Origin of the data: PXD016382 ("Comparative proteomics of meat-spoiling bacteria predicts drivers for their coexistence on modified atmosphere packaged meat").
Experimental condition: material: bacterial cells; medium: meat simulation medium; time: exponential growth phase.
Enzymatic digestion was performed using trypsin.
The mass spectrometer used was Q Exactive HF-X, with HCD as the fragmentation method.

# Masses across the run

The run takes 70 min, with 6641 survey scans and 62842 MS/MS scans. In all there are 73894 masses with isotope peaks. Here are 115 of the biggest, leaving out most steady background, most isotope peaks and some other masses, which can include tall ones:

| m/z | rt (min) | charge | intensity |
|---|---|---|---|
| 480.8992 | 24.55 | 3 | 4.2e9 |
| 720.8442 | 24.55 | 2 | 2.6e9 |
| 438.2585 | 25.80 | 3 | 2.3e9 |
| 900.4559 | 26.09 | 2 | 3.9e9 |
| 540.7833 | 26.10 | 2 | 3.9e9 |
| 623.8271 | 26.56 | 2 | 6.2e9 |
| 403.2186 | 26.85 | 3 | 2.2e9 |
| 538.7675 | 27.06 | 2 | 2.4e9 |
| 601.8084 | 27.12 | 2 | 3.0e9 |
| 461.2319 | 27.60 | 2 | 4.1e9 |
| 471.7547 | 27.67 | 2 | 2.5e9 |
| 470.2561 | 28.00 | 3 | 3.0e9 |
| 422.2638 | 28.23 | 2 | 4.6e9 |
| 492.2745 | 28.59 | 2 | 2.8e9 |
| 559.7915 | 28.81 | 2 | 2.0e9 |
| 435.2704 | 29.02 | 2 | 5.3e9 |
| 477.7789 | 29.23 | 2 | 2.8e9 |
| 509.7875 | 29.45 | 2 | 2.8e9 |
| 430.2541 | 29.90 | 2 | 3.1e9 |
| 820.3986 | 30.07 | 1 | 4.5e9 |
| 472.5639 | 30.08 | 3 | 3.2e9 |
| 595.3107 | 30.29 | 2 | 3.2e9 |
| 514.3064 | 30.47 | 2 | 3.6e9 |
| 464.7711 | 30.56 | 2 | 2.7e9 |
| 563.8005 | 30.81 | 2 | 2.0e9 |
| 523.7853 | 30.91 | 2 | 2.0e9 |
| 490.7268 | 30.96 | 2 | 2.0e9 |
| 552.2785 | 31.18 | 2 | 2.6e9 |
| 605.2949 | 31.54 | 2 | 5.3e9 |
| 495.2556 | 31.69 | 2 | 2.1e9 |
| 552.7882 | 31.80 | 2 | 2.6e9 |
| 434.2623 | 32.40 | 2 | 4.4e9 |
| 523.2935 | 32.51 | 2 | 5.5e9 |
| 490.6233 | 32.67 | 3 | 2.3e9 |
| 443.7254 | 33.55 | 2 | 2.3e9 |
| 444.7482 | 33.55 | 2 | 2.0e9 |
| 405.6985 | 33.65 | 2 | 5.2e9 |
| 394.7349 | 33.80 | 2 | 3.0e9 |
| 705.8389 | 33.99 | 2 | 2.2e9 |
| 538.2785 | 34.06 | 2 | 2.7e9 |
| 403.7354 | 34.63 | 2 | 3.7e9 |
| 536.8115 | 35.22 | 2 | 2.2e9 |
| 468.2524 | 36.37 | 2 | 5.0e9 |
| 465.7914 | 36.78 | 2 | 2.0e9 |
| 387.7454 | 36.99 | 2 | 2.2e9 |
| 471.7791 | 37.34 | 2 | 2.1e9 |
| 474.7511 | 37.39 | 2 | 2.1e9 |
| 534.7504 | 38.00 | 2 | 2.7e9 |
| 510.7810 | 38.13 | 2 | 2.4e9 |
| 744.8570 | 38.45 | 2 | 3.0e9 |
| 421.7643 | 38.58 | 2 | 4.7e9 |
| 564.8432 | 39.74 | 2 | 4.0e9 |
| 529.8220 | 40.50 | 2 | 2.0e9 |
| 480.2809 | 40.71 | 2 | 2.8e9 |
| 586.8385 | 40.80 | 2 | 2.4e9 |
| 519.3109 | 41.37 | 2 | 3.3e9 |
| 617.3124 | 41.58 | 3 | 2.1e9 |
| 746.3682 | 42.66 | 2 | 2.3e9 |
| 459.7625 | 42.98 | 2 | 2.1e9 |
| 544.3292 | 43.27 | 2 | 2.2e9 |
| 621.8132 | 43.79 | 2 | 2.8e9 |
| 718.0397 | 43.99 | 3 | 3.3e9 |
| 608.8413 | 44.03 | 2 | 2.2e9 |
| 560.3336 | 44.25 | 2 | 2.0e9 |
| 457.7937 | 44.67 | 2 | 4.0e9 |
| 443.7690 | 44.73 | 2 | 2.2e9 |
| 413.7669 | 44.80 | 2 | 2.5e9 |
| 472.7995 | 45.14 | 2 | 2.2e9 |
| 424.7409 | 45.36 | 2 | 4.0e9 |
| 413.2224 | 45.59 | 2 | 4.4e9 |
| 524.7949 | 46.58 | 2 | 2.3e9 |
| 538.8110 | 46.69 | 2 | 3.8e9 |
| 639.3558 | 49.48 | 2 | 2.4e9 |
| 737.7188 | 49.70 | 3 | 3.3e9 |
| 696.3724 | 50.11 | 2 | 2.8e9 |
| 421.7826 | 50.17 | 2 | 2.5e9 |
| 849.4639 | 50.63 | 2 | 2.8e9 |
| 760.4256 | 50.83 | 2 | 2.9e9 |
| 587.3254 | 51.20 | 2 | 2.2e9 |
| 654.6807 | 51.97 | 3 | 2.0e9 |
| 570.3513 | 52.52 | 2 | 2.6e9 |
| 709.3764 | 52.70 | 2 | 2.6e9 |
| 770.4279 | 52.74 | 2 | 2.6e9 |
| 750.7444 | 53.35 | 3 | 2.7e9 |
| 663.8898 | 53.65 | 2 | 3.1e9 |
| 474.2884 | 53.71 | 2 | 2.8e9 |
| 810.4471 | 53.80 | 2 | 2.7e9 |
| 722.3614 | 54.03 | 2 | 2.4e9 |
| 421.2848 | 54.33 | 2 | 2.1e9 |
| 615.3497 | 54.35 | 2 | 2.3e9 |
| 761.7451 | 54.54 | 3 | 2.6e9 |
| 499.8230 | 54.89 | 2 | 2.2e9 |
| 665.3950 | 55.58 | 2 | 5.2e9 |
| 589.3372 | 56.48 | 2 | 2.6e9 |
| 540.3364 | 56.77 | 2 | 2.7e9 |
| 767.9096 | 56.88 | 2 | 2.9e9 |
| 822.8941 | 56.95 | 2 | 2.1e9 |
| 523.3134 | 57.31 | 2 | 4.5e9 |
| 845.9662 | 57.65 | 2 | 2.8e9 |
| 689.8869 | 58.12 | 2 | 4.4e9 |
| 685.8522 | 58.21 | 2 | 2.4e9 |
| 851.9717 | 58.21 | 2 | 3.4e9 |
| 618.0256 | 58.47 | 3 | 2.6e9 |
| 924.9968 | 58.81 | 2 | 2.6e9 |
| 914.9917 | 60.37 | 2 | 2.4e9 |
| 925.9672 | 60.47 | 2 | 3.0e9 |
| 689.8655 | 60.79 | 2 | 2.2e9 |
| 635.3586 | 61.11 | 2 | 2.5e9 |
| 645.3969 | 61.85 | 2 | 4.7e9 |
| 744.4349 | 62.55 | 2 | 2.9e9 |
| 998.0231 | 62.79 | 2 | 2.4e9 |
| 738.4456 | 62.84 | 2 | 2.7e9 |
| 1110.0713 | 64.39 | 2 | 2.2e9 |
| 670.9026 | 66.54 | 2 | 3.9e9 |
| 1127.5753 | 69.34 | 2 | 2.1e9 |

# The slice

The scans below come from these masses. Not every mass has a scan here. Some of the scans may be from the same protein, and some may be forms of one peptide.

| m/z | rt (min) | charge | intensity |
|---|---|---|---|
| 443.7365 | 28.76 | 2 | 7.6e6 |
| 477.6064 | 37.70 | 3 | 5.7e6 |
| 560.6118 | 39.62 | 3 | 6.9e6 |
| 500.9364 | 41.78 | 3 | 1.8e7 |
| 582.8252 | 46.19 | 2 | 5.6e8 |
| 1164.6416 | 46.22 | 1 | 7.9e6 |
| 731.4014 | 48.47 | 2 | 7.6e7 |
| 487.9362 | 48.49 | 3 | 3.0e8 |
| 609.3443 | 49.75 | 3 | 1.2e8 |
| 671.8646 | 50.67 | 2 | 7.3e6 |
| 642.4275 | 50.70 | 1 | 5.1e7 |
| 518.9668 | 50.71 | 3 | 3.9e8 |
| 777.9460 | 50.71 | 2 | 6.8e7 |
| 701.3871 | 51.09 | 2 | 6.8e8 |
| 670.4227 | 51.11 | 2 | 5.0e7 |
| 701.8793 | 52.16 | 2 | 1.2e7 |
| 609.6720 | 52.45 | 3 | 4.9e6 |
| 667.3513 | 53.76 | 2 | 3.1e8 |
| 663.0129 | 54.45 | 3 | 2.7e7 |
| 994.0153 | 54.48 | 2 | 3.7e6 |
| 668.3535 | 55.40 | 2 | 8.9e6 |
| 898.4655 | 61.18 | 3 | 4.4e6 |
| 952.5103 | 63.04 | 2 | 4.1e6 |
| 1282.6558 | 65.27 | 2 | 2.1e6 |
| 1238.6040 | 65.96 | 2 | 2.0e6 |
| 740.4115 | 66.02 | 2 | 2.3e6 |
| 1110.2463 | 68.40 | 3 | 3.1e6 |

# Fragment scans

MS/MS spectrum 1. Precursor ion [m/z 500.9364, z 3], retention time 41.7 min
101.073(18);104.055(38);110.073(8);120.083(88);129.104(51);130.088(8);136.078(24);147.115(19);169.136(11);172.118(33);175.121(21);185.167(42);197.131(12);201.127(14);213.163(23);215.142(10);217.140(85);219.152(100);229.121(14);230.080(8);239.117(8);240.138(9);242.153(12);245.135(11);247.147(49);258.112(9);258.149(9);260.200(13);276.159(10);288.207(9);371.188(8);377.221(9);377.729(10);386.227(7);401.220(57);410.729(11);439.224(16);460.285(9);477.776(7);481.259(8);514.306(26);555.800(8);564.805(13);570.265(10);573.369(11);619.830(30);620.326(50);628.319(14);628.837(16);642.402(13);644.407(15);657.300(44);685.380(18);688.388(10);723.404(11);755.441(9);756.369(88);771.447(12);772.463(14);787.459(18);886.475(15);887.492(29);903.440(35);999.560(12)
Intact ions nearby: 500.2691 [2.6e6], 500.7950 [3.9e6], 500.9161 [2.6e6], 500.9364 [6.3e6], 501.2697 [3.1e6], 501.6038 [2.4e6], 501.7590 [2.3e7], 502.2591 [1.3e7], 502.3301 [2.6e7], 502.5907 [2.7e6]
Possible sequences:
* MLQELDEKLPER: confident
Protein: GNAT family N-acetyltransferase (RAK27_17445, A0AAW9JXU0)
Explained peaks:
101.073 immonium Q
104.055 immonium M
175.121 y1
217.140 a2
245.135 b2
377.221 y6-18^2
386.227 y6^2
401.220 y3
514.306 y4
555.800 y9-18^2
564.805 y9^2
619.830 y10-18^2
620.326 y10-17^2
628.837 y10^2
642.402 y5
685.380 y11^2
771.447 y6
886.475 y7
999.560 y8
Probably co-isolated: IDQALAELK (2+, m/z 500.79): y1 147.115, b2 229.121, y2 260.200, y4 460.285, y5 573.369, y6 644.407, y7 772.463, y8 887.492

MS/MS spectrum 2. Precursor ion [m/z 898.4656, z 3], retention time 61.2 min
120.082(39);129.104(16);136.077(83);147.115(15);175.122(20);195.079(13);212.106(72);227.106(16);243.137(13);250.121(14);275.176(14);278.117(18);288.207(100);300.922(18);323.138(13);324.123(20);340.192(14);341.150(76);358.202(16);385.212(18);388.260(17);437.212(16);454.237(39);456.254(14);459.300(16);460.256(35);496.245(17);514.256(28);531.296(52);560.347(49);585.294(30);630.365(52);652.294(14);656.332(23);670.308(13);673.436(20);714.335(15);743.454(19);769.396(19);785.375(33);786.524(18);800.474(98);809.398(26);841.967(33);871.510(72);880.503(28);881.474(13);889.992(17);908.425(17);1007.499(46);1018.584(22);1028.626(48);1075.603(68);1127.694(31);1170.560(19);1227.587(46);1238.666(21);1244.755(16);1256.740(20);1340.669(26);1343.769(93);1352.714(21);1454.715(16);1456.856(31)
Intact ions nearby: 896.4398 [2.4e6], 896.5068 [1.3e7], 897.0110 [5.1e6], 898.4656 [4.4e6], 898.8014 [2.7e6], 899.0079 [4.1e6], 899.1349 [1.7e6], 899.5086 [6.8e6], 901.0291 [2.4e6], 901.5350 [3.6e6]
Possible sequences:
* KGIYEGMEVYGINYGFAGLVAGDIR isolated at M+1: confident
Protein: ATP-dependent 6-phosphofructokinase (pfkA, A0AAW9JY02)
Explained peaks:
120.082 immonium F
136.077 immonium Y
175.122 y1
250.121 int NY-28
278.117 int NY
288.207 y2
460.256 y4
531.296 y5
630.365 y6
743.454 y7
800.474 y8
809.398 b14^2
871.510 y9
908.425 b8
1007.499 b9
1018.584 y10
1075.603 y11
1170.560 b10
1227.587 b11
1238.666 y12
1340.669 b12
1352.714 y13
1454.715 b13

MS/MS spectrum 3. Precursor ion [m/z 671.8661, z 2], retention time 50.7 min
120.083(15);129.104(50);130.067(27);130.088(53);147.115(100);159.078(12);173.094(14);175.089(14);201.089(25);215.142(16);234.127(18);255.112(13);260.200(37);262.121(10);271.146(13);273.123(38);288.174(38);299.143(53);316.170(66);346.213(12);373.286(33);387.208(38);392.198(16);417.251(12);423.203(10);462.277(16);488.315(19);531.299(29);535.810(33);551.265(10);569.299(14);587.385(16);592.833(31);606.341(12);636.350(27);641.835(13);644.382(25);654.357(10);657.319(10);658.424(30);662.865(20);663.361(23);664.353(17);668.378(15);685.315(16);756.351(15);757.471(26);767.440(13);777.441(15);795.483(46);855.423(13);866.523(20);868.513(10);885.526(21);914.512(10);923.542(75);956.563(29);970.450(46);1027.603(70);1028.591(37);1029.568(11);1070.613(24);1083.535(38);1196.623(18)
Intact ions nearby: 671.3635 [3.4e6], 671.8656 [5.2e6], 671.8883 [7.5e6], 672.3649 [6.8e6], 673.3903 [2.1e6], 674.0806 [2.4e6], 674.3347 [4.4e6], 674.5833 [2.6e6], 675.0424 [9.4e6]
Possible sequences:
* ASNFGAHAVDLLK: confident
Protein: ATP-dependent 6-phosphofructokinase (pfkA, A0AAW9JY02)
Explained peaks:
120.083 immonium F
129.104 y1-18
130.088 y1-17
147.115 y1
159.078 b2
234.127 int NF-28
255.112 b3-18
260.200 y2
262.121 int NF
273.123 b3
373.286 y3
423.203 int HAVD
462.277 y9^2
488.315 y4
535.810 y10^2
587.385 y5
592.833 y11^2
636.350 y12^2
657.319 a7
658.424 y6
662.865 parent-18^2
663.361 parent-17^2
685.315 b7
756.351 b8
795.483 y7
855.423 b9
866.523 y8
923.542 y9
970.450 b10
1070.613 y10
1083.535 b11
1196.623 b12

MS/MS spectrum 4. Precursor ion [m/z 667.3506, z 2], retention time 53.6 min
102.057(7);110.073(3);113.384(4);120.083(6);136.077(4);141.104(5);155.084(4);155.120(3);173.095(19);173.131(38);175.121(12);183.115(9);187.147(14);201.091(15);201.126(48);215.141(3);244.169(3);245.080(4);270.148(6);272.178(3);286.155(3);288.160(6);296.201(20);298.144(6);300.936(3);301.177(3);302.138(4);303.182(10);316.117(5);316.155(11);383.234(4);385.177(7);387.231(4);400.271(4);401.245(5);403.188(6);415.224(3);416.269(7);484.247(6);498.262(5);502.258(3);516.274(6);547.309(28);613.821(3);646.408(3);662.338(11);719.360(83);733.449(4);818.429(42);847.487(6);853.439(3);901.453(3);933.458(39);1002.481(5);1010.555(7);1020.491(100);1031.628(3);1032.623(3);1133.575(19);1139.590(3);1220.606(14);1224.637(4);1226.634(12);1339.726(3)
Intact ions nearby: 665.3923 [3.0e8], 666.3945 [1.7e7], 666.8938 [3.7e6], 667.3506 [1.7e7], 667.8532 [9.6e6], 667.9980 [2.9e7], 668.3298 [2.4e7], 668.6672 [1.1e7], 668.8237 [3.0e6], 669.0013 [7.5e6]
Possible sequences:
* LSISDVGDMIQR: confident
Protein: ATP-dependent 6-phosphofructokinase (pfkA, A0AAW9JY02)
Explained peaks:
173.131 a2
175.121 y1
183.115 b2-18
201.126 b2
270.148 int SIS-18
286.155 y2-17
288.160 int SIS
296.201 b3-18
298.144 int ISD-18
302.138 int SDV
303.182 y2
316.155 int ISD
383.234 b4-18
401.245 b4
403.188 int SISD
415.224 int ISDV
416.269 y3
498.262 b5-18
516.274 b5
547.309 y4
662.338 y5
719.360 y6
818.429 y7
933.458 y8
1002.481 y9-18
1020.491 y9
1133.575 y10
1220.606 y11

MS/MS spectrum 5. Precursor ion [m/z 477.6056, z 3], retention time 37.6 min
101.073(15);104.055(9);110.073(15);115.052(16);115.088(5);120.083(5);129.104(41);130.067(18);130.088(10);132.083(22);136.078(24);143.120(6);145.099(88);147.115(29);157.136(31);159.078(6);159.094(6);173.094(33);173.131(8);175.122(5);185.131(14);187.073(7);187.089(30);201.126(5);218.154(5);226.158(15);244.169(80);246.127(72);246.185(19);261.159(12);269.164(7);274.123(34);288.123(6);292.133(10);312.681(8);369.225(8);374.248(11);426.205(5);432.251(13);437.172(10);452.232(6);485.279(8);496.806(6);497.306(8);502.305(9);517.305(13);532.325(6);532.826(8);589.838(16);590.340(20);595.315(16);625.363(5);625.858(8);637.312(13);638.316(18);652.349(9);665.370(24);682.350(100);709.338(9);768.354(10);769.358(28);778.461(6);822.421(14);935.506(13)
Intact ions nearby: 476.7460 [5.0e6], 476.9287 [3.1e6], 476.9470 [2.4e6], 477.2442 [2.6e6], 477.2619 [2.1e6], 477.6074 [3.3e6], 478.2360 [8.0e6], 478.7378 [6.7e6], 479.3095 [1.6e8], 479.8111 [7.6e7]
Possible sequences:
* HKADLSLYQLNK isolated at M+1: probable
Protein: ATP-dependent 6-phosphofructokinase (pfkA, A0AAW9JY02)
Explained peaks:
101.073 immonium Q
110.073 immonium H
129.104 y1-18
130.088 y1-17
136.078 immonium Y
147.115 y1
261.159 y2
374.248 y3
452.232 b4
485.279 y4-17
502.305 y4
652.349 b6
665.370 y5
778.461 y6

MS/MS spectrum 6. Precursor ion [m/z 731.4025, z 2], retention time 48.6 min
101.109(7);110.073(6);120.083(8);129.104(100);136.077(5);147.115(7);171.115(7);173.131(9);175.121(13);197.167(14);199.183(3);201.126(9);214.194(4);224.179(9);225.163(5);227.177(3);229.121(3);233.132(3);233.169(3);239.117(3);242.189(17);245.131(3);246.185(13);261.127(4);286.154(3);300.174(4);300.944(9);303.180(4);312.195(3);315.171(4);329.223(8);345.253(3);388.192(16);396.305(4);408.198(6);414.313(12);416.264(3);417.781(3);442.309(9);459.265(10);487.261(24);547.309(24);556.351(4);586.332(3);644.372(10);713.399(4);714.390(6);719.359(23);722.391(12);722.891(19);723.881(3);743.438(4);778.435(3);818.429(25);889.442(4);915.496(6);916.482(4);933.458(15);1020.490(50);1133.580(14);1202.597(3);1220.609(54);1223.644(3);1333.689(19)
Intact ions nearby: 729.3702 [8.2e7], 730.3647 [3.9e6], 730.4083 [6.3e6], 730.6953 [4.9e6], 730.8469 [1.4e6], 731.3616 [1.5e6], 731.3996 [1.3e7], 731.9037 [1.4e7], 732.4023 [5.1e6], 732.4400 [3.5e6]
Against scan 4, the neutral mass is about 128.10 Da heavier. Recurring here: that scan's y3, y4, y6, y7, y8, y9, y10 and y11. Shifted by that mass: that scan's b2 to 329.223 (b3 here), b5 to 644.372 (b6 here).
Possible sequences:
* KLSISDVGDMIQR: confident
Protein: ATP-dependent 6-phosphofructokinase (pfkA, A0AAW9JY02)
Explained peaks:
101.109 a1
173.131 int LS-28
175.121 y1
201.126 int LS
214.194 a2
224.179 b2-18
225.163 b2-17
242.189 b2
286.154 y2-17
303.180 y2
312.195 b3-17
329.223 b3
414.313 a4
416.264 y3
442.309 b4
547.309 y4
644.372 b6
719.359 y6
722.391 parent-18^2
722.891 parent-17^2
743.438 b7
818.429 y7
915.496 b9
933.458 y8
1020.490 y9
1133.580 y10
1202.597 y11-18
1220.609 y11
1333.689 y12

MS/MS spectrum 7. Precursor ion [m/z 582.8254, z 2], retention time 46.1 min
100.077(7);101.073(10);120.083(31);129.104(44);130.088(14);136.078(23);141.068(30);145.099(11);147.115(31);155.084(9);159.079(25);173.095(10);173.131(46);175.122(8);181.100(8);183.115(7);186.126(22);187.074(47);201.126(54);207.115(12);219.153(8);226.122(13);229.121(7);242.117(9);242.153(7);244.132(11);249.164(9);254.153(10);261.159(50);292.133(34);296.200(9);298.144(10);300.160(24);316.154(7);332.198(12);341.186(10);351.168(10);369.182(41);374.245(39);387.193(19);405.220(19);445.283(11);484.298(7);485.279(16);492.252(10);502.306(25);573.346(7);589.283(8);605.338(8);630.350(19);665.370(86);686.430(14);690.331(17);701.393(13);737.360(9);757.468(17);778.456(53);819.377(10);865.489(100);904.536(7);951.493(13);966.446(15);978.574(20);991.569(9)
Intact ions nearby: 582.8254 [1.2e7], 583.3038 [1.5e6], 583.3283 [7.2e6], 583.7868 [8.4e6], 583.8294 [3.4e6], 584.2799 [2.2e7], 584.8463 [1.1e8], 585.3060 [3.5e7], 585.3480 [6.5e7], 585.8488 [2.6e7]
Possible sequences:
* ADLSLYQLNK: confident
Protein: ATP-dependent 6-phosphofructokinase (pfkA, A0AAW9JY02)
Explained peaks:
101.073 immonium Q
129.104 y1-18
130.088 y1-17
136.078 immonium Y
147.115 y1
159.079 a2
187.074 b2
229.121 int DL
242.153 int QL
244.132 y2-17
261.159 y2
292.133 int YQ
298.144 int DLS-18
300.160 b3
316.154 int DLS
369.182 b4-18
374.245 y3
387.193 b4
405.220 int LYQ
484.298 y4-18
485.279 y4-17
492.252 int SLYQ
502.306 y4
665.370 y5
778.456 y6
865.489 y7
978.574 y8
Probably co-isolated: SLFETGEMPR (2+, m/z 583.79): y1 175.122, b2 201.126, y5 589.283, y6 690.331, y7 819.377, y8 966.446

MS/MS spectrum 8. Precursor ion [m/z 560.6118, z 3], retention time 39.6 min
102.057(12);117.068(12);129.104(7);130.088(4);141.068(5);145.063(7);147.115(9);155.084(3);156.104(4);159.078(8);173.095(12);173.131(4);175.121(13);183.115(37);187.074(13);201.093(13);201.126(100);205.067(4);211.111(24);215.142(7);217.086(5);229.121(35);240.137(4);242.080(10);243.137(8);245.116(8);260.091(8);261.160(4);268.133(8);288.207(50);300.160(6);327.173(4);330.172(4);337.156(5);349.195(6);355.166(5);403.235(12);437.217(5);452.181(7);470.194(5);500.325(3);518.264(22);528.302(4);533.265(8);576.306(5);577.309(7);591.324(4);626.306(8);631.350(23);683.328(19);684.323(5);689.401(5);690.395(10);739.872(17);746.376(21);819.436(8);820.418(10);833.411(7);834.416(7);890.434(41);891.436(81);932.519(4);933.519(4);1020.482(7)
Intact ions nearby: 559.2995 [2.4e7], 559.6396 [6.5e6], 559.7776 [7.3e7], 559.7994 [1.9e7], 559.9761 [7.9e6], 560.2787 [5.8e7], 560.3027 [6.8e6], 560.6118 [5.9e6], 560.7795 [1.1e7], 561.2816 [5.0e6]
Possible sequences:
* AEINWYQAEENRR isolated at M+1: probable
Protein: GNAT family N-acetyltransferase (RAK27_17445, A0AAW9JXU0)
Explained peaks:
102.057 immonium E
173.095 a2
175.121 y1
533.265 y8^2
626.306 y9^2
683.328 y10^2
739.872 y11^2

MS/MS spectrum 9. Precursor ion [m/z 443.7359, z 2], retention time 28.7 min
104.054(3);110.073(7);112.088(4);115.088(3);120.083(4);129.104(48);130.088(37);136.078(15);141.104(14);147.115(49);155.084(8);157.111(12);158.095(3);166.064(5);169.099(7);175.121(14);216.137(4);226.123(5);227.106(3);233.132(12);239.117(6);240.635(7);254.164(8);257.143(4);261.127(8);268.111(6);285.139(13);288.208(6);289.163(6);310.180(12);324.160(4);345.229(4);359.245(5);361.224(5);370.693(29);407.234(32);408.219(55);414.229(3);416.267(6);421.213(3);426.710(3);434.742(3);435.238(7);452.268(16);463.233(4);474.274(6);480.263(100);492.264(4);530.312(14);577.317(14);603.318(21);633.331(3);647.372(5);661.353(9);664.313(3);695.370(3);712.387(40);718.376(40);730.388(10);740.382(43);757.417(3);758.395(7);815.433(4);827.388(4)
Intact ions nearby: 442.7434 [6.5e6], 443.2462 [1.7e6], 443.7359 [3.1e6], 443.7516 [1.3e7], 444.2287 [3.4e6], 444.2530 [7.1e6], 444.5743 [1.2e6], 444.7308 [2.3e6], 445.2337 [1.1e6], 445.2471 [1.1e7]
Possible sequences:
* APGMNAAVR: confident
Protein: ATP-dependent 6-phosphofructokinase (pfkA, A0AAW9JY02)
Explained peaks:
104.054 immonium M
112.088 immonium R-17
141.104 a2
157.111 y1-18
158.095 y1-17
169.099 b2
175.121 y1
226.123 b3
257.143 y5-17^2
345.229 y3
408.219 y8^2
416.267 y4
530.312 y5
661.353 y6
718.376 y7
815.433 y8

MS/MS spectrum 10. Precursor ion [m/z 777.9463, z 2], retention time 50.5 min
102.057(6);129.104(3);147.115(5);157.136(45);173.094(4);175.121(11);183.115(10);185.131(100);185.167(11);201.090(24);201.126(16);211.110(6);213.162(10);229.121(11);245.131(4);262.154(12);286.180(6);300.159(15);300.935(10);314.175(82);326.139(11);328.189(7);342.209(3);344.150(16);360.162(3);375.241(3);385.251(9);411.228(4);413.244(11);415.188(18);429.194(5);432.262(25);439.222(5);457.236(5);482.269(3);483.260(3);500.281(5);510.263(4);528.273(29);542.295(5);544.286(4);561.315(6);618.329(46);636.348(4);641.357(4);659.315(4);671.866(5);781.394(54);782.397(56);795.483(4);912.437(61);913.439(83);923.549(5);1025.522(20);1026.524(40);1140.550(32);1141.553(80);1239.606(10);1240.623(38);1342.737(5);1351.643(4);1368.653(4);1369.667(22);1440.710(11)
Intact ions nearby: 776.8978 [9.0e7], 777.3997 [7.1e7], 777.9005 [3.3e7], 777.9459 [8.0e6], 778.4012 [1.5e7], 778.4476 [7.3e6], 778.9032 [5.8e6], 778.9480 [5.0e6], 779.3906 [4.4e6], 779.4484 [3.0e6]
Compared with scan 3, this peptide measures about 212.16 Da heavier. The peaks in common include scan 3's y1, y7, y9 and y12^2.
Possible sequences:
* VLASNFGAHAVDLLK: probable
Protein: ATP-dependent 6-phosphofructokinase (pfkA, A0AAW9JY02)
Explained peaks:
129.104 y1-18
147.115 y1
185.167 a2
213.162 b2
636.348 y12^2
671.866 y13^2
795.483 y7
923.549 y9
1342.737 y13
Probably co-isolated: IAEVDIMYGEGISR (2+, m/z 776.90): y1 175.121, b2 185.131, y2 262.154, b3 314.175, y3 375.241, b4 413.244, y4 432.262, b5 528.273, y6 618.329, b6 641.357, y7 781.394, y8 912.437, y9 1025.522, y10 1140.550

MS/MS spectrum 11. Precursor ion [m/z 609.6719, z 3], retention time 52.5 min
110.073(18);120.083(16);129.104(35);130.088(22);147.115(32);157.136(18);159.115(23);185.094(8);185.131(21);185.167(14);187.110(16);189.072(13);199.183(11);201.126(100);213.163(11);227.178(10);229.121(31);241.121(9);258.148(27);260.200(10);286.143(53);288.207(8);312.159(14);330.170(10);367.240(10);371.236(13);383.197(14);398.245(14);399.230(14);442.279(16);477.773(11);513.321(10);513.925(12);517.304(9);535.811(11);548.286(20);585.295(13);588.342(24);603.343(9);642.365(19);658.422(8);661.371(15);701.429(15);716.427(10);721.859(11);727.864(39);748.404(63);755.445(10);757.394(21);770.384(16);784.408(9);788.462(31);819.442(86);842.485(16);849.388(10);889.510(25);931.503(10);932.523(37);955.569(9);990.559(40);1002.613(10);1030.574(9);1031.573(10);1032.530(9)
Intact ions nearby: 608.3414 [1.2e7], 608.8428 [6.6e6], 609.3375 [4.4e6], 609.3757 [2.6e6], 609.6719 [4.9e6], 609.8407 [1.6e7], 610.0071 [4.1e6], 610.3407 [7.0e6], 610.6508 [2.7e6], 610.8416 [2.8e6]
Relative to scan 3, the neutral mass is about 484.28 Da heavier. Shared peaks include that scan's y1, y2, y6 and y10^2. Moved by the same mass: that scan's b3 to 757.394 (b7 here).
Possible sequences:
* DRVLASN(deam)FGAHAVDLLK: probable
Protein: ATP-dependent 6-phosphofructokinase (pfkA, A0AAW9JY02)
Explained peaks:
110.073 immonium H
120.083 immonium F
129.104 y1-18
130.088 y1-17
147.115 y1
260.200 y2
398.245 y7^2
535.811 y10^2
585.295 b11^2
642.365 b6
658.422 y6
727.864 b14^2
757.394 b7
784.408 b15^2
1032.530 b10

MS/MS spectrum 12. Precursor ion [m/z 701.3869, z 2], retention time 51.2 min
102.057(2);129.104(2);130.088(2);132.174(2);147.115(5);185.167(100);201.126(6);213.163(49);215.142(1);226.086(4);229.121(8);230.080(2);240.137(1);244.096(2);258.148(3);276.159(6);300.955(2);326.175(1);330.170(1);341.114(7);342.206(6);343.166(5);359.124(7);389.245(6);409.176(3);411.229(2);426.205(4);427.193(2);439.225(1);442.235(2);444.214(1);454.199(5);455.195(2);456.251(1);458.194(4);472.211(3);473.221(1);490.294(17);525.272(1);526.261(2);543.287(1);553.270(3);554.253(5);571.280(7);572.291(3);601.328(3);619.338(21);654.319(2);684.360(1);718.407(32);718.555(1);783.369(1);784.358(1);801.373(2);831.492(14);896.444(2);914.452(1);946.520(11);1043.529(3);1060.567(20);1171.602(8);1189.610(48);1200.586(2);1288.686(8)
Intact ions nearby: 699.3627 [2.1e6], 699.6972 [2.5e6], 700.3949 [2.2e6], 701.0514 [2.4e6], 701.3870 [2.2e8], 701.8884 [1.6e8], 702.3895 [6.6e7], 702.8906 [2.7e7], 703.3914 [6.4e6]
Possible sequences:
* IVENDIVETLEK: confident
Protein: ATP-dependent 6-phosphofructokinase (pfkA, A0AAW9JY02)
Explained peaks:
102.057 immonium E
129.104 y1-18
130.088 y1-17
147.115 y1
185.167 a2
201.126 int VE-28
213.163 b2
215.142 int TL
226.086 int EN-18
229.121 int VE
230.080 int ND
244.096 int EN
258.148 y2-18
276.159 y2
330.170 int VET
341.114 int END-18
342.206 b3
343.166 int VEN
359.124 int END
389.245 y3
439.225 b4-17
442.235 int NDIV
456.251 b4
458.194 int VEND
472.211 int ENDI
490.294 y4
543.287 a5
553.270 b5-18
554.253 b5-17
571.280 b5
601.328 y5-18
619.338 y5
684.360 b6
718.407 y6
831.492 y7
946.520 y8
1060.567 y9
1171.602 y10-18
1189.610 y10
1288.686 y11

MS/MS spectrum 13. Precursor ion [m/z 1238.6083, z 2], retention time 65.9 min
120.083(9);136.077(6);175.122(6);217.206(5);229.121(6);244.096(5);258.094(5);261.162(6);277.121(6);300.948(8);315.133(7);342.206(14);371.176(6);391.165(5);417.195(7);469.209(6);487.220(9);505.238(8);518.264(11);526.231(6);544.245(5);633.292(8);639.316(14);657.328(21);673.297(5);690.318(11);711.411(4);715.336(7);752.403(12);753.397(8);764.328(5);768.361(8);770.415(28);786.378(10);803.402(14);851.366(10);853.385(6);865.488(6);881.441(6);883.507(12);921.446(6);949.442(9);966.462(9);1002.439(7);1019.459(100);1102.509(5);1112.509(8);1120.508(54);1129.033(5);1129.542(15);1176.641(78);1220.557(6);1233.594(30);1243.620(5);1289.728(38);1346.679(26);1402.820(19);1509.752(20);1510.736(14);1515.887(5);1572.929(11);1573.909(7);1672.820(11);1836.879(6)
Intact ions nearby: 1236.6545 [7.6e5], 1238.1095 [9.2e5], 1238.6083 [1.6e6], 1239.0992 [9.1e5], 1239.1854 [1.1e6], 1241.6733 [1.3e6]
Possible sequences:
* IDLFENAYYLLTPASMDEQNK isolated at M+1: confident
Protein: Prephenate dehydrogenase (RAK27_03170, A0AAW9JZR2)
Explained peaks:
120.083 immonium F
136.077 immonium Y
229.121 b2
244.096 int EN
261.162 y2
277.121 int FE
315.133 int ENA
342.206 b3
391.165 int FEN
505.238 int DLFE
518.264 y4
633.292 y5
715.336 b6-17
764.328 y6
786.378 b7-17
803.402 b7
851.366 y7
949.442 b8-17
966.462 b8
1002.439 y9-17
1019.459 y9
1112.509 b9-17
1120.508 y10
1129.542 b9
1233.594 y11
1346.679 y12
1509.752 y13
1672.820 y14

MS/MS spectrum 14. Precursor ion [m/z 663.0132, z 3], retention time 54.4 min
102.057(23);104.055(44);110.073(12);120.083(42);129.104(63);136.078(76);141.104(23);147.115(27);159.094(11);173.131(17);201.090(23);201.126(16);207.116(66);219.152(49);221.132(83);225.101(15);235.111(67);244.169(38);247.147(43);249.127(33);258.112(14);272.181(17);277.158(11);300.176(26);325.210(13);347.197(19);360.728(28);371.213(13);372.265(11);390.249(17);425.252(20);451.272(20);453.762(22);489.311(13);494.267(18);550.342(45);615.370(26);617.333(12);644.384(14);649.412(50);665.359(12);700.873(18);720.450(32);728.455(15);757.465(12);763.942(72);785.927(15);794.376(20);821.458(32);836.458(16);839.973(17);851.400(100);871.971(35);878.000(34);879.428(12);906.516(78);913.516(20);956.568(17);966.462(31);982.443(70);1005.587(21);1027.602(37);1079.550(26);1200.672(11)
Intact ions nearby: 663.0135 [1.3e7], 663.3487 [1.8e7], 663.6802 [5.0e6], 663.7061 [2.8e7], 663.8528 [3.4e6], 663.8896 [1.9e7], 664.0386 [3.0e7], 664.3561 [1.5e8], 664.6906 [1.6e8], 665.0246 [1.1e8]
Possible sequences:
* HSLIVVAEGVMGGNEFAEK: confident
Protein: ATP-dependent 6-phosphofructokinase (pfkA, A0AAW9JY02)
Explained peaks:
102.057 immonium E
104.055 immonium M
110.073 immonium H
120.083 immonium F
129.104 y1-18
147.115 y1
225.101 b2
258.112 int AEG
325.210 b6^2
347.197 y3
360.728 b7^2
425.252 b8^2
451.272 b4
453.762 b9^2
494.267 y4
550.342 b5
649.412 b6
720.450 b7
794.376 y7
851.400 y8
906.516 b9
982.443 y9
1005.587 b10
Probably co-isolated: LWAAQLINAAQK (2+, m/z 663.89): b2 300.176, b3 371.213, y6 644.384, y7 757.465, y9 956.568, y10 1027.602

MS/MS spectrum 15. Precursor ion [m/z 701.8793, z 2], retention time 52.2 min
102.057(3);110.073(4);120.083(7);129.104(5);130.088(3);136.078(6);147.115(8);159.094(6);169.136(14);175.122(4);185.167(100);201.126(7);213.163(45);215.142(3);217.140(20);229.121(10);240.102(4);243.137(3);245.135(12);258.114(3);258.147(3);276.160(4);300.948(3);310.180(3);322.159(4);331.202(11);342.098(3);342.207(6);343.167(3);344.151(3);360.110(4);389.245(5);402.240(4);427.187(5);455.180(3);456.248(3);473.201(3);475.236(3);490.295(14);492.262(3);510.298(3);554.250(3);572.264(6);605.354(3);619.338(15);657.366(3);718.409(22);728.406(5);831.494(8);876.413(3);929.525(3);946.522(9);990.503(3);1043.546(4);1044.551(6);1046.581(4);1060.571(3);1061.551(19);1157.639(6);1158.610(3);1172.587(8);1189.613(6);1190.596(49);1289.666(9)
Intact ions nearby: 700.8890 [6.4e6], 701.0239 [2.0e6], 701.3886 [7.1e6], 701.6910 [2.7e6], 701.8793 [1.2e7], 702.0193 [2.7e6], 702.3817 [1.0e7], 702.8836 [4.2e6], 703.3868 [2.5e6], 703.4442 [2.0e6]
Compared with scan 12, this peptide measures about 0.98 Da heavier. Shared peaks include scan 12's y1, y2, y3, y4, y5, y6, y7 and y8. Shifted by that mass: that scan's b5 to 572.264, y9 to 1061.551, y10 to 1190.596, y11 to 1289.666.
Possible sequences:
* IVEN(deam)DIVETLEK: confident
Protein: ATP-dependent 6-phosphofructokinase (pfkA, A0AAW9JY02)
Explained peaks:
102.057 immonium E
129.104 y1-18
130.088 y1-17
147.115 y1
185.167 a2
201.126 int VE-28
213.163 b2
215.142 int TL
229.121 int VE
243.137 int LE
258.147 y2-18
276.160 y2
342.098 int EN(deam)D-18
342.207 b3
344.151 int VEN(deam)
360.110 int EN(deam)D
389.245 y3
490.295 y4
554.250 b5-18
572.264 b5
619.338 y5
718.409 y6
831.494 y7
946.522 y8
1043.546 y9-18
1061.551 y9
1172.587 y10-18
1190.596 y10
1289.666 y11

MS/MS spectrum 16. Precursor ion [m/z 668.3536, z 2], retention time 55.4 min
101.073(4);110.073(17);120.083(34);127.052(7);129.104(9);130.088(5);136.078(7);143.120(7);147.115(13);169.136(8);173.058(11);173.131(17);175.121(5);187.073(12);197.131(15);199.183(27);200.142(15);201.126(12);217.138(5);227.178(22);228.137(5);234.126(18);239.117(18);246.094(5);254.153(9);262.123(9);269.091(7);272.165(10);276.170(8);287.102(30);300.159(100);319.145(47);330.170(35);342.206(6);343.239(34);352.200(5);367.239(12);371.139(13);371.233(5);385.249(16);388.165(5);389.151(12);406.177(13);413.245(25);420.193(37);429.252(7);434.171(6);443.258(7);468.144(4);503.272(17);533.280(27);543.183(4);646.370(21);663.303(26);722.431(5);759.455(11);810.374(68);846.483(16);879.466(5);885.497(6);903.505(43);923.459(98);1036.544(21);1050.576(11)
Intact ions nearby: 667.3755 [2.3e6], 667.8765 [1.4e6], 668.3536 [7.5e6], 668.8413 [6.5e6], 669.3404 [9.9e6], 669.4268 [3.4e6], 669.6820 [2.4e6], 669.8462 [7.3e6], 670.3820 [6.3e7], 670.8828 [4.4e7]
Possible sequences:
* ADLIIFC(cam)C(cam)PVK: confident
Protein: Prephenate dehydrogenase (RAK27_03170, A0AAW9JZR2)
Explained peaks:
120.083 immonium F
129.104 y1-18
130.088 y1-17
147.115 y1
169.136 int PV-28
187.073 b2
197.131 int PV
199.183 int LI-28
227.178 int LI
272.165 a3
300.159 b3
342.206 int DLI
343.239 y3
385.249 a4
413.245 b4
468.144 int FC(cam)C(cam)
503.272 y4
663.303 y5
810.374 y6
923.459 y7
1036.544 y8

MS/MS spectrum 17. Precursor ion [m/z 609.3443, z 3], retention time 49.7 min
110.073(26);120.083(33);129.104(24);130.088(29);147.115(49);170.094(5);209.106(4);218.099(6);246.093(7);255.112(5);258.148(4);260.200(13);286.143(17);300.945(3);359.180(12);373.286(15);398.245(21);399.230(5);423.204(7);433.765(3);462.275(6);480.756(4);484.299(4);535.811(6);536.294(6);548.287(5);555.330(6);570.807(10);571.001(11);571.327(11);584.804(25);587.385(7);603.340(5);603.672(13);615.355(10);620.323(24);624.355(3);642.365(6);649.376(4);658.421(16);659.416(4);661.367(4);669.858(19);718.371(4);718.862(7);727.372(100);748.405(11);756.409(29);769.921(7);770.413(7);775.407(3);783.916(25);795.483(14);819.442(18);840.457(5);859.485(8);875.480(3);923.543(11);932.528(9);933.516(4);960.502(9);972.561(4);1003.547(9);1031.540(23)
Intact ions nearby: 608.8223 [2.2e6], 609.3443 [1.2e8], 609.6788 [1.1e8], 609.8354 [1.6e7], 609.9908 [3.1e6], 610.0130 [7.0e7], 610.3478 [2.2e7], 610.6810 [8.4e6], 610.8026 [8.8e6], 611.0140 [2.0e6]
Relative to scan 11, this peptide measures about 0.98 Da lighter. Shared peaks include that scan's b6, y1, y2, y6, y7^2 and y10^2. Shifted by that mass, divided by the ion's charge: scan 11's b7 to 756.409, b10 to 1031.540, b11^2 to 584.804, b14^2 to 727.372, b15^2 to 783.916.
Possible sequences:
* DRVLASNFGAHAVDLLK: confident
Protein: ATP-dependent 6-phosphofructokinase (pfkA, A0AAW9JY02)
Explained peaks:
110.073 immonium H
120.083 immonium F
129.104 y1-18
130.088 y1-17
147.115 y1
209.106 int AH
255.112 b2-17
260.200 y2
286.143 int AVD
373.286 y3
398.245 y7^2
399.230 int AVDL
423.204 int HAVD
433.765 y8^2
462.275 y9^2
480.756 b9^2
484.299 b4
535.811 y10^2
555.330 b5
571.001 y16^3
584.804 b11^2
587.385 y5
603.340 parent-18^3
603.672 parent-17^3
620.323 b12^2
624.355 b6-18
642.365 b6
658.421 y6
669.858 b13^2
718.371 b14-18^2
718.862 b14-17^2
727.372 b14^2
756.409 b7
775.407 b15-17^2
783.916 b15^2
795.483 y7
840.457 b16^2
923.543 y9
960.502 b9
1003.547 a10
1031.540 b10

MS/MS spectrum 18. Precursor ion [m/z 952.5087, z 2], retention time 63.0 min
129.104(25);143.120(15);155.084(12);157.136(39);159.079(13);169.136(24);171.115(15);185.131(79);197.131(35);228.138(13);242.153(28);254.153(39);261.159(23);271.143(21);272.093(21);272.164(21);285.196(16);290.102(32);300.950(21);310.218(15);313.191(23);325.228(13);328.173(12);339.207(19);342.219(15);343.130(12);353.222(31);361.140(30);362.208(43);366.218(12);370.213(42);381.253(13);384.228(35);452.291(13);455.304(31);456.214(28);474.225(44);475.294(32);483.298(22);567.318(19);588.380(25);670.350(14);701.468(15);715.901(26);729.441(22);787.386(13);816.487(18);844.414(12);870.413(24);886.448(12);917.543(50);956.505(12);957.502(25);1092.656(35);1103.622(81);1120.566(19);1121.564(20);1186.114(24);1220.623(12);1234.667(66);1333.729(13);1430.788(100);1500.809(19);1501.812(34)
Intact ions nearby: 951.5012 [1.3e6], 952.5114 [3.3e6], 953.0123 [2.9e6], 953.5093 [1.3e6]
Possible sequences:
* IASSDPVMWTDILLTNK: confident
Protein: Prephenate dehydrogenase (RAK27_03170, A0AAW9JZR2)
Explained peaks:
129.104 y1-18
157.136 a2
159.079 int AS
169.136 int PV-28
185.131 b2
197.131 int PV
254.153 b3-18
261.159 y2
272.093 int SSD-18
272.164 b3
290.102 int SSD
328.173 int PVM
361.140 int ASSD
362.208 y3
456.214 b5-18
474.225 b5
475.294 y4
588.380 y5
670.350 b7
701.468 y6
715.901 y12^2
816.487 y7
917.543 y8
1103.622 y9
1234.667 y10
1333.729 y11
1430.788 y12

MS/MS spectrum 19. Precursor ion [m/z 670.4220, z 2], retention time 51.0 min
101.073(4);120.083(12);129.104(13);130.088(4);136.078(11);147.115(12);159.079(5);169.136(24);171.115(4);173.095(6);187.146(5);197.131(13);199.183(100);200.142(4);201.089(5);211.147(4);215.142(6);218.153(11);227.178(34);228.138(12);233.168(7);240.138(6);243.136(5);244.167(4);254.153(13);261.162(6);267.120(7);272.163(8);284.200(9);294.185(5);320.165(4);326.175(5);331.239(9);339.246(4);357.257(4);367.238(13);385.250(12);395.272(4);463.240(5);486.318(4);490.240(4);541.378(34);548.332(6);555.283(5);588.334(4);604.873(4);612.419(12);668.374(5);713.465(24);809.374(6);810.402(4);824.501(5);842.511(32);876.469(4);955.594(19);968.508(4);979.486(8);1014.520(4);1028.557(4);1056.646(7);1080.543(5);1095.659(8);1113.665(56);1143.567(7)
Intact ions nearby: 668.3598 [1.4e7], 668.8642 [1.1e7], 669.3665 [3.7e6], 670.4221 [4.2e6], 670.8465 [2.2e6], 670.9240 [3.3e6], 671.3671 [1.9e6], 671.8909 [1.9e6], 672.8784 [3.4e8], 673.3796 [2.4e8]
Possible sequences:
* IIGTLETAPIIAK: confident
Protein: GNAT family N-acetyltransferase (RAK27_17445, A0AAW9JXU0)
Explained peaks:
129.104 y1-18
130.088 y1-17
147.115 y1
159.079 int GT
171.115 int IG
173.095 int TA
187.146 int TL-28
197.131 int TL-18
199.183 a2
200.142 y2-18
211.147 int PI
215.142 int TL
218.153 y2
227.178 b2
243.136 int LE
254.153 int IGT-18
272.163 int IGT
284.200 b3
331.239 y3
357.257 a4
367.238 b4-18
385.250 b4
395.272 int APII
541.378 y5
548.332 y11-18^2
604.873 y12-18^2
612.419 y6
713.465 y7
824.501 y8-18
842.511 y8
955.594 y9
1056.646 y10
1095.659 y11-18
1113.665 y11

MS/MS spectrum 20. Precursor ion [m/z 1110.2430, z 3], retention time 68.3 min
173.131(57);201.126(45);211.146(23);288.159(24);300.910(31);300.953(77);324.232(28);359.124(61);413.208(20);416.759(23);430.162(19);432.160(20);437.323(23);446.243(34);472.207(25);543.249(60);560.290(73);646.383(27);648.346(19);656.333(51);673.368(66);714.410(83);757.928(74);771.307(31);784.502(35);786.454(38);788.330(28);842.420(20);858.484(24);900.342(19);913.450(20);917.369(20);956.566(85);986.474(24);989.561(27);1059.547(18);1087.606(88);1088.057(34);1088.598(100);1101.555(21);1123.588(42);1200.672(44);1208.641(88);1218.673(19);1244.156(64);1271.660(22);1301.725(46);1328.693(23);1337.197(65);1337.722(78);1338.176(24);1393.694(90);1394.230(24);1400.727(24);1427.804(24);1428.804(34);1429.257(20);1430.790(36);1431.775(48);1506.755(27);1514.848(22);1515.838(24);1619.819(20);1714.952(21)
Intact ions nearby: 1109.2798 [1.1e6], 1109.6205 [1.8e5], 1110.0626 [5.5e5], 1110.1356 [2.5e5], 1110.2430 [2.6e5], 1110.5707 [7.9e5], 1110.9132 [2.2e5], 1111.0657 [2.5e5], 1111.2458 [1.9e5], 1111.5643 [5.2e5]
Possible sequences:
* DAGDIALWAGIAGGAEQIIIPEKEFDMAEVAK: probable
Protein: ATP-dependent 6-phosphofructokinase (pfkA, A0AAW9JY02)
Explained peaks:
201.126 y2-17
324.232 int IIP
359.124 b4
472.207 b5
543.249 b6
648.346 y6
656.333 b7
842.420 b8
913.450 b9
1059.547 y19^2
1088.057 y20^2
1123.588 y21^2
1208.641 y23^2
1244.156 y24^2
1328.693 y25-17^2
1337.197 y25^2
1393.694 y12
1429.257 y27^2
1506.755 y13
1619.819 y14
1714.952 y15-18

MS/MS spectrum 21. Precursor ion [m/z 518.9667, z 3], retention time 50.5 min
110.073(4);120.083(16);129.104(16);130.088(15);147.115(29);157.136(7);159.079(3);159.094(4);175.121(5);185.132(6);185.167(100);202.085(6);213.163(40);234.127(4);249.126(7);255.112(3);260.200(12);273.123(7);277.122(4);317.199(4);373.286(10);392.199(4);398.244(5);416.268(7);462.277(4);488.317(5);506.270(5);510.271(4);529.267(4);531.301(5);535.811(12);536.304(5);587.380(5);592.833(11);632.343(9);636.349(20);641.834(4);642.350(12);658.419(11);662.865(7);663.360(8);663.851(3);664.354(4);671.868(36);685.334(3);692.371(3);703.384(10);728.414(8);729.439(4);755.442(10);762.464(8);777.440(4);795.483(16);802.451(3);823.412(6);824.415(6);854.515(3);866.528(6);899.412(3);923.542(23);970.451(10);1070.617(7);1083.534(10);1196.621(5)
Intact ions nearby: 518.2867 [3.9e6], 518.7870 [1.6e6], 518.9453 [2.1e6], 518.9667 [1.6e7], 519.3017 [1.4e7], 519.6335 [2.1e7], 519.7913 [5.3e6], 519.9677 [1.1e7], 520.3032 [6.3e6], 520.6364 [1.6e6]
Same neutral mass as scan 10, in a different charge state and at about the same time. Shared peaks include scan 10's b2, y1, y7, y9, y12^2 and y13^2.
Possible sequences:
* VLASNFGAHAVDLLK: confident
Protein: ATP-dependent 6-phosphofructokinase (pfkA, A0AAW9JY02)
Explained peaks:
110.073 immonium H
120.083 immonium F
129.104 y1-18
130.088 y1-17
147.115 y1
157.136 int LA-28
159.079 int AS
185.132 int LA
185.167 a2
202.085 int SN
213.163 b2
255.112 int ASN-18
260.200 y2
273.123 int ASN
373.286 y3
398.244 y7^2
462.277 y9^2
488.317 y4
535.811 y10^2
587.380 y5
592.833 y11^2
632.343 b6
636.349 y12^2
658.419 y6
662.865 y13-18^2
663.360 y13-17^2
671.868 y13^2
728.414 y14^2
795.483 y7
866.528 y8
923.542 y9
1070.617 y10
Probably co-isolated: KGDLDILVATDVAAR (3+, m/z 519.63): y1 175.121, y3 317.199, y4 416.268, b5 529.267, b6 642.350, y7 703.384, b7 755.442, y8 802.451, b8 854.515

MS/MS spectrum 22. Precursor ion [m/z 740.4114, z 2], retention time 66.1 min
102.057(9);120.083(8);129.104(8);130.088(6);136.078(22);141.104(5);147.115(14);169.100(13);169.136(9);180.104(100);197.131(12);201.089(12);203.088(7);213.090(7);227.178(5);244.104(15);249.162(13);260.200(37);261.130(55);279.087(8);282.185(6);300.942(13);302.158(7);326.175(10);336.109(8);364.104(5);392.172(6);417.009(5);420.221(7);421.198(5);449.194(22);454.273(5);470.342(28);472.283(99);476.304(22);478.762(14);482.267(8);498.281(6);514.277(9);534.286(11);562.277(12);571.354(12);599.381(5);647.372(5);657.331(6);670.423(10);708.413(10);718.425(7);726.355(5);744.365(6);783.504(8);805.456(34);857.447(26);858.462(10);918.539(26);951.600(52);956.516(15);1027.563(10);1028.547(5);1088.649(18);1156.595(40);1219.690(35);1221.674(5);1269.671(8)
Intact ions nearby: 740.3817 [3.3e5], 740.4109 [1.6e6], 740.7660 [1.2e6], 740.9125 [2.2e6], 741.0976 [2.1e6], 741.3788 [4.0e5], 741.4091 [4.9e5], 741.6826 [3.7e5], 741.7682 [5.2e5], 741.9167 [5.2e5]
Possible sequences:
* IM(ox)MGLLSFVPDLK: confident
Protein: GNAT family N-acetyltransferase (RAK27_17445, A0AAW9JXU0)
Explained peaks:
120.083 immonium F
129.104 y1-18
130.088 y1-17
147.115 y1
197.131 b2-64
260.200 y2
261.130 b2
302.158 int MGL
326.175 int PDL
336.109 int M(ox)MG
392.172 b3
421.198 a4
449.194 b4
454.273 y4-18
472.283 y4
498.281 b5-64
534.286 a5
562.277 b5
571.354 y5
708.413 parent-64^2
718.425 y6
805.456 y7
918.539 y8
1088.649 y10
1219.690 y11

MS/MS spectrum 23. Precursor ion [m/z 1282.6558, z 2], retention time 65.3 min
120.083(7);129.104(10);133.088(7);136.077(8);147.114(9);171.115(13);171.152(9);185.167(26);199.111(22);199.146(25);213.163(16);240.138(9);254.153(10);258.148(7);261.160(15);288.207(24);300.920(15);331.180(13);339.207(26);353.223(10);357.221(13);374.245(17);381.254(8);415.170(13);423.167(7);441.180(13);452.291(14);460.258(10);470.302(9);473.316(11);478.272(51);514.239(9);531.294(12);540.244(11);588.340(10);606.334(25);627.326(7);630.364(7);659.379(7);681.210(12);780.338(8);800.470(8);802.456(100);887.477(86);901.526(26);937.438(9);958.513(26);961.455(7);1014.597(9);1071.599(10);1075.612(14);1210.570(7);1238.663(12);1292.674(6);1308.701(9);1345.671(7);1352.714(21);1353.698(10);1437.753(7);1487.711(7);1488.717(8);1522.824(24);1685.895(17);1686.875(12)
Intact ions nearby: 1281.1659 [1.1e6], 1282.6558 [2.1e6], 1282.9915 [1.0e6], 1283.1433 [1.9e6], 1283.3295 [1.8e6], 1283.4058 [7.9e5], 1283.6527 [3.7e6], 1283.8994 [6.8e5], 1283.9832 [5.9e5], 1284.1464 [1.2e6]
Possible sequences:
* GIYEGMEVYGINYGFAGLVAGDIR: probable
Protein: ATP-dependent 6-phosphofructokinase (pfkA, A0AAW9JY02)
Explained peaks:
120.083 immonium F
136.077 immonium Y
171.115 b2
288.207 y2
460.258 y4
531.294 y5
630.364 y6
780.338 b7
800.470 y8
1075.612 y11
1238.663 y12
1352.714 y13
1522.824 y15
1685.895 y16

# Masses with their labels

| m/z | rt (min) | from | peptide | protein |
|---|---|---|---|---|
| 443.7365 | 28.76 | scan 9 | APGMNAAVR | pfkA |
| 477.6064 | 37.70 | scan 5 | HKADLSLYQLNK isolated at M+1 | pfkA |
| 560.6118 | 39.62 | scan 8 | AEINWYQAEENRR isolated at M+1 | GNAT family N-acetyltransferase (A0AAW9JXU0) |
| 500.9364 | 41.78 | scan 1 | MLQELDEKLPER | GNAT family N-acetyltransferase (A0AAW9JXU0) |
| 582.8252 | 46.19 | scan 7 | ADLSLYQLNK | pfkA |
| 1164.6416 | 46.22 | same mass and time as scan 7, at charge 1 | ADLSLYQLNK | pfkA |
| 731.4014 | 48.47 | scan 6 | KLSISDVGDMIQR | pfkA |
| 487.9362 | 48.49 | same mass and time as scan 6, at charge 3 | KLSISDVGDMIQR | pfkA |
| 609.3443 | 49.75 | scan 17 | DRVLASNFGAHAVDLLK | pfkA |
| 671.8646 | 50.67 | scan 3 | ASNFGAHAVDLLK | pfkA |
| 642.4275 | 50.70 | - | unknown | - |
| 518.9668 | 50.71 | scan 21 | VLASNFGAHAVDLLK | pfkA |
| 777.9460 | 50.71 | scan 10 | VLASNFGAHAVDLLK | pfkA |
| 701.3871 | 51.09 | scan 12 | IVENDIVETLEK | pfkA |
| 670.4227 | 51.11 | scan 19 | IIGTLETAPIIAK | GNAT family N-acetyltransferase (A0AAW9JXU0) |
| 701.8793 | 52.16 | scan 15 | IVEN(deam)DIVETLEK | pfkA |
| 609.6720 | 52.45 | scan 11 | DRVLASN(deam)FGAHAVDLLK | pfkA |
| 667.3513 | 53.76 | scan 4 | LSISDVGDMIQR | pfkA |
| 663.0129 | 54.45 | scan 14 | HSLIVVAEGVMGGNEFAEK | pfkA |
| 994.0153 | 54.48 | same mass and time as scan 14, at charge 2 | HSLIVVAEGVMGGNEFAEK | pfkA |
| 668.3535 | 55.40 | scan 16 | ADLIIFC(cam)C(cam)PVK | Prephenate dehydrogenase (A0AAW9JZR2) |
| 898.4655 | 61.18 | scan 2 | KGIYEGMEVYGINYGFAGLVAGDIR isolated at M+1 | pfkA |
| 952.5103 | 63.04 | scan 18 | IASSDPVMWTDILLTNK | Prephenate dehydrogenase (A0AAW9JZR2) |
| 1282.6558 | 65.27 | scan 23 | GIYEGMEVYGINYGFAGLVAGDIR | pfkA |
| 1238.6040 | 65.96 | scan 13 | IDLFENAYYLLTPASMDEQNK isolated at M+1 | Prephenate dehydrogenase (A0AAW9JZR2) |
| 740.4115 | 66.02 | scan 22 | IM(ox)MGLLSFVPDLK | GNAT family N-acetyltransferase (A0AAW9JXU0) |
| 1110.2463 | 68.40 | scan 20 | DAGDIALWAGIAGGAEQIIIPEKEFDMAEVAK | pfkA |

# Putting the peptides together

- Scans 1, 8, 19 and 22: 4 peptides of GNAT family N-acetyltransferase (RAK27_17445, A0AAW9JXU0). These scans cover residues 12-24, 31-43, 88-99 and 101-113 of its 128 residues.
- Scans 2, 3, 4, 5, 6, 7, 9, 10, 11, 12, 14, 15, 17, 20, 21 and 23: 13 peptides of ATP-dependent 6-phosphofructokinase (pfkA, A0AAW9JY02). These scans cover residues 13-21, 26-63, 172-203, 215-233, 260-276, 291-302 and 305-316 of its 320 residues.
- Scans 13, 16 and 18: 3 peptides of Prephenate dehydrogenase (RAK27_03170, A0AAW9JZR2). These scans cover residues 64-74, 137-157 and 228-244 of its 370 residues.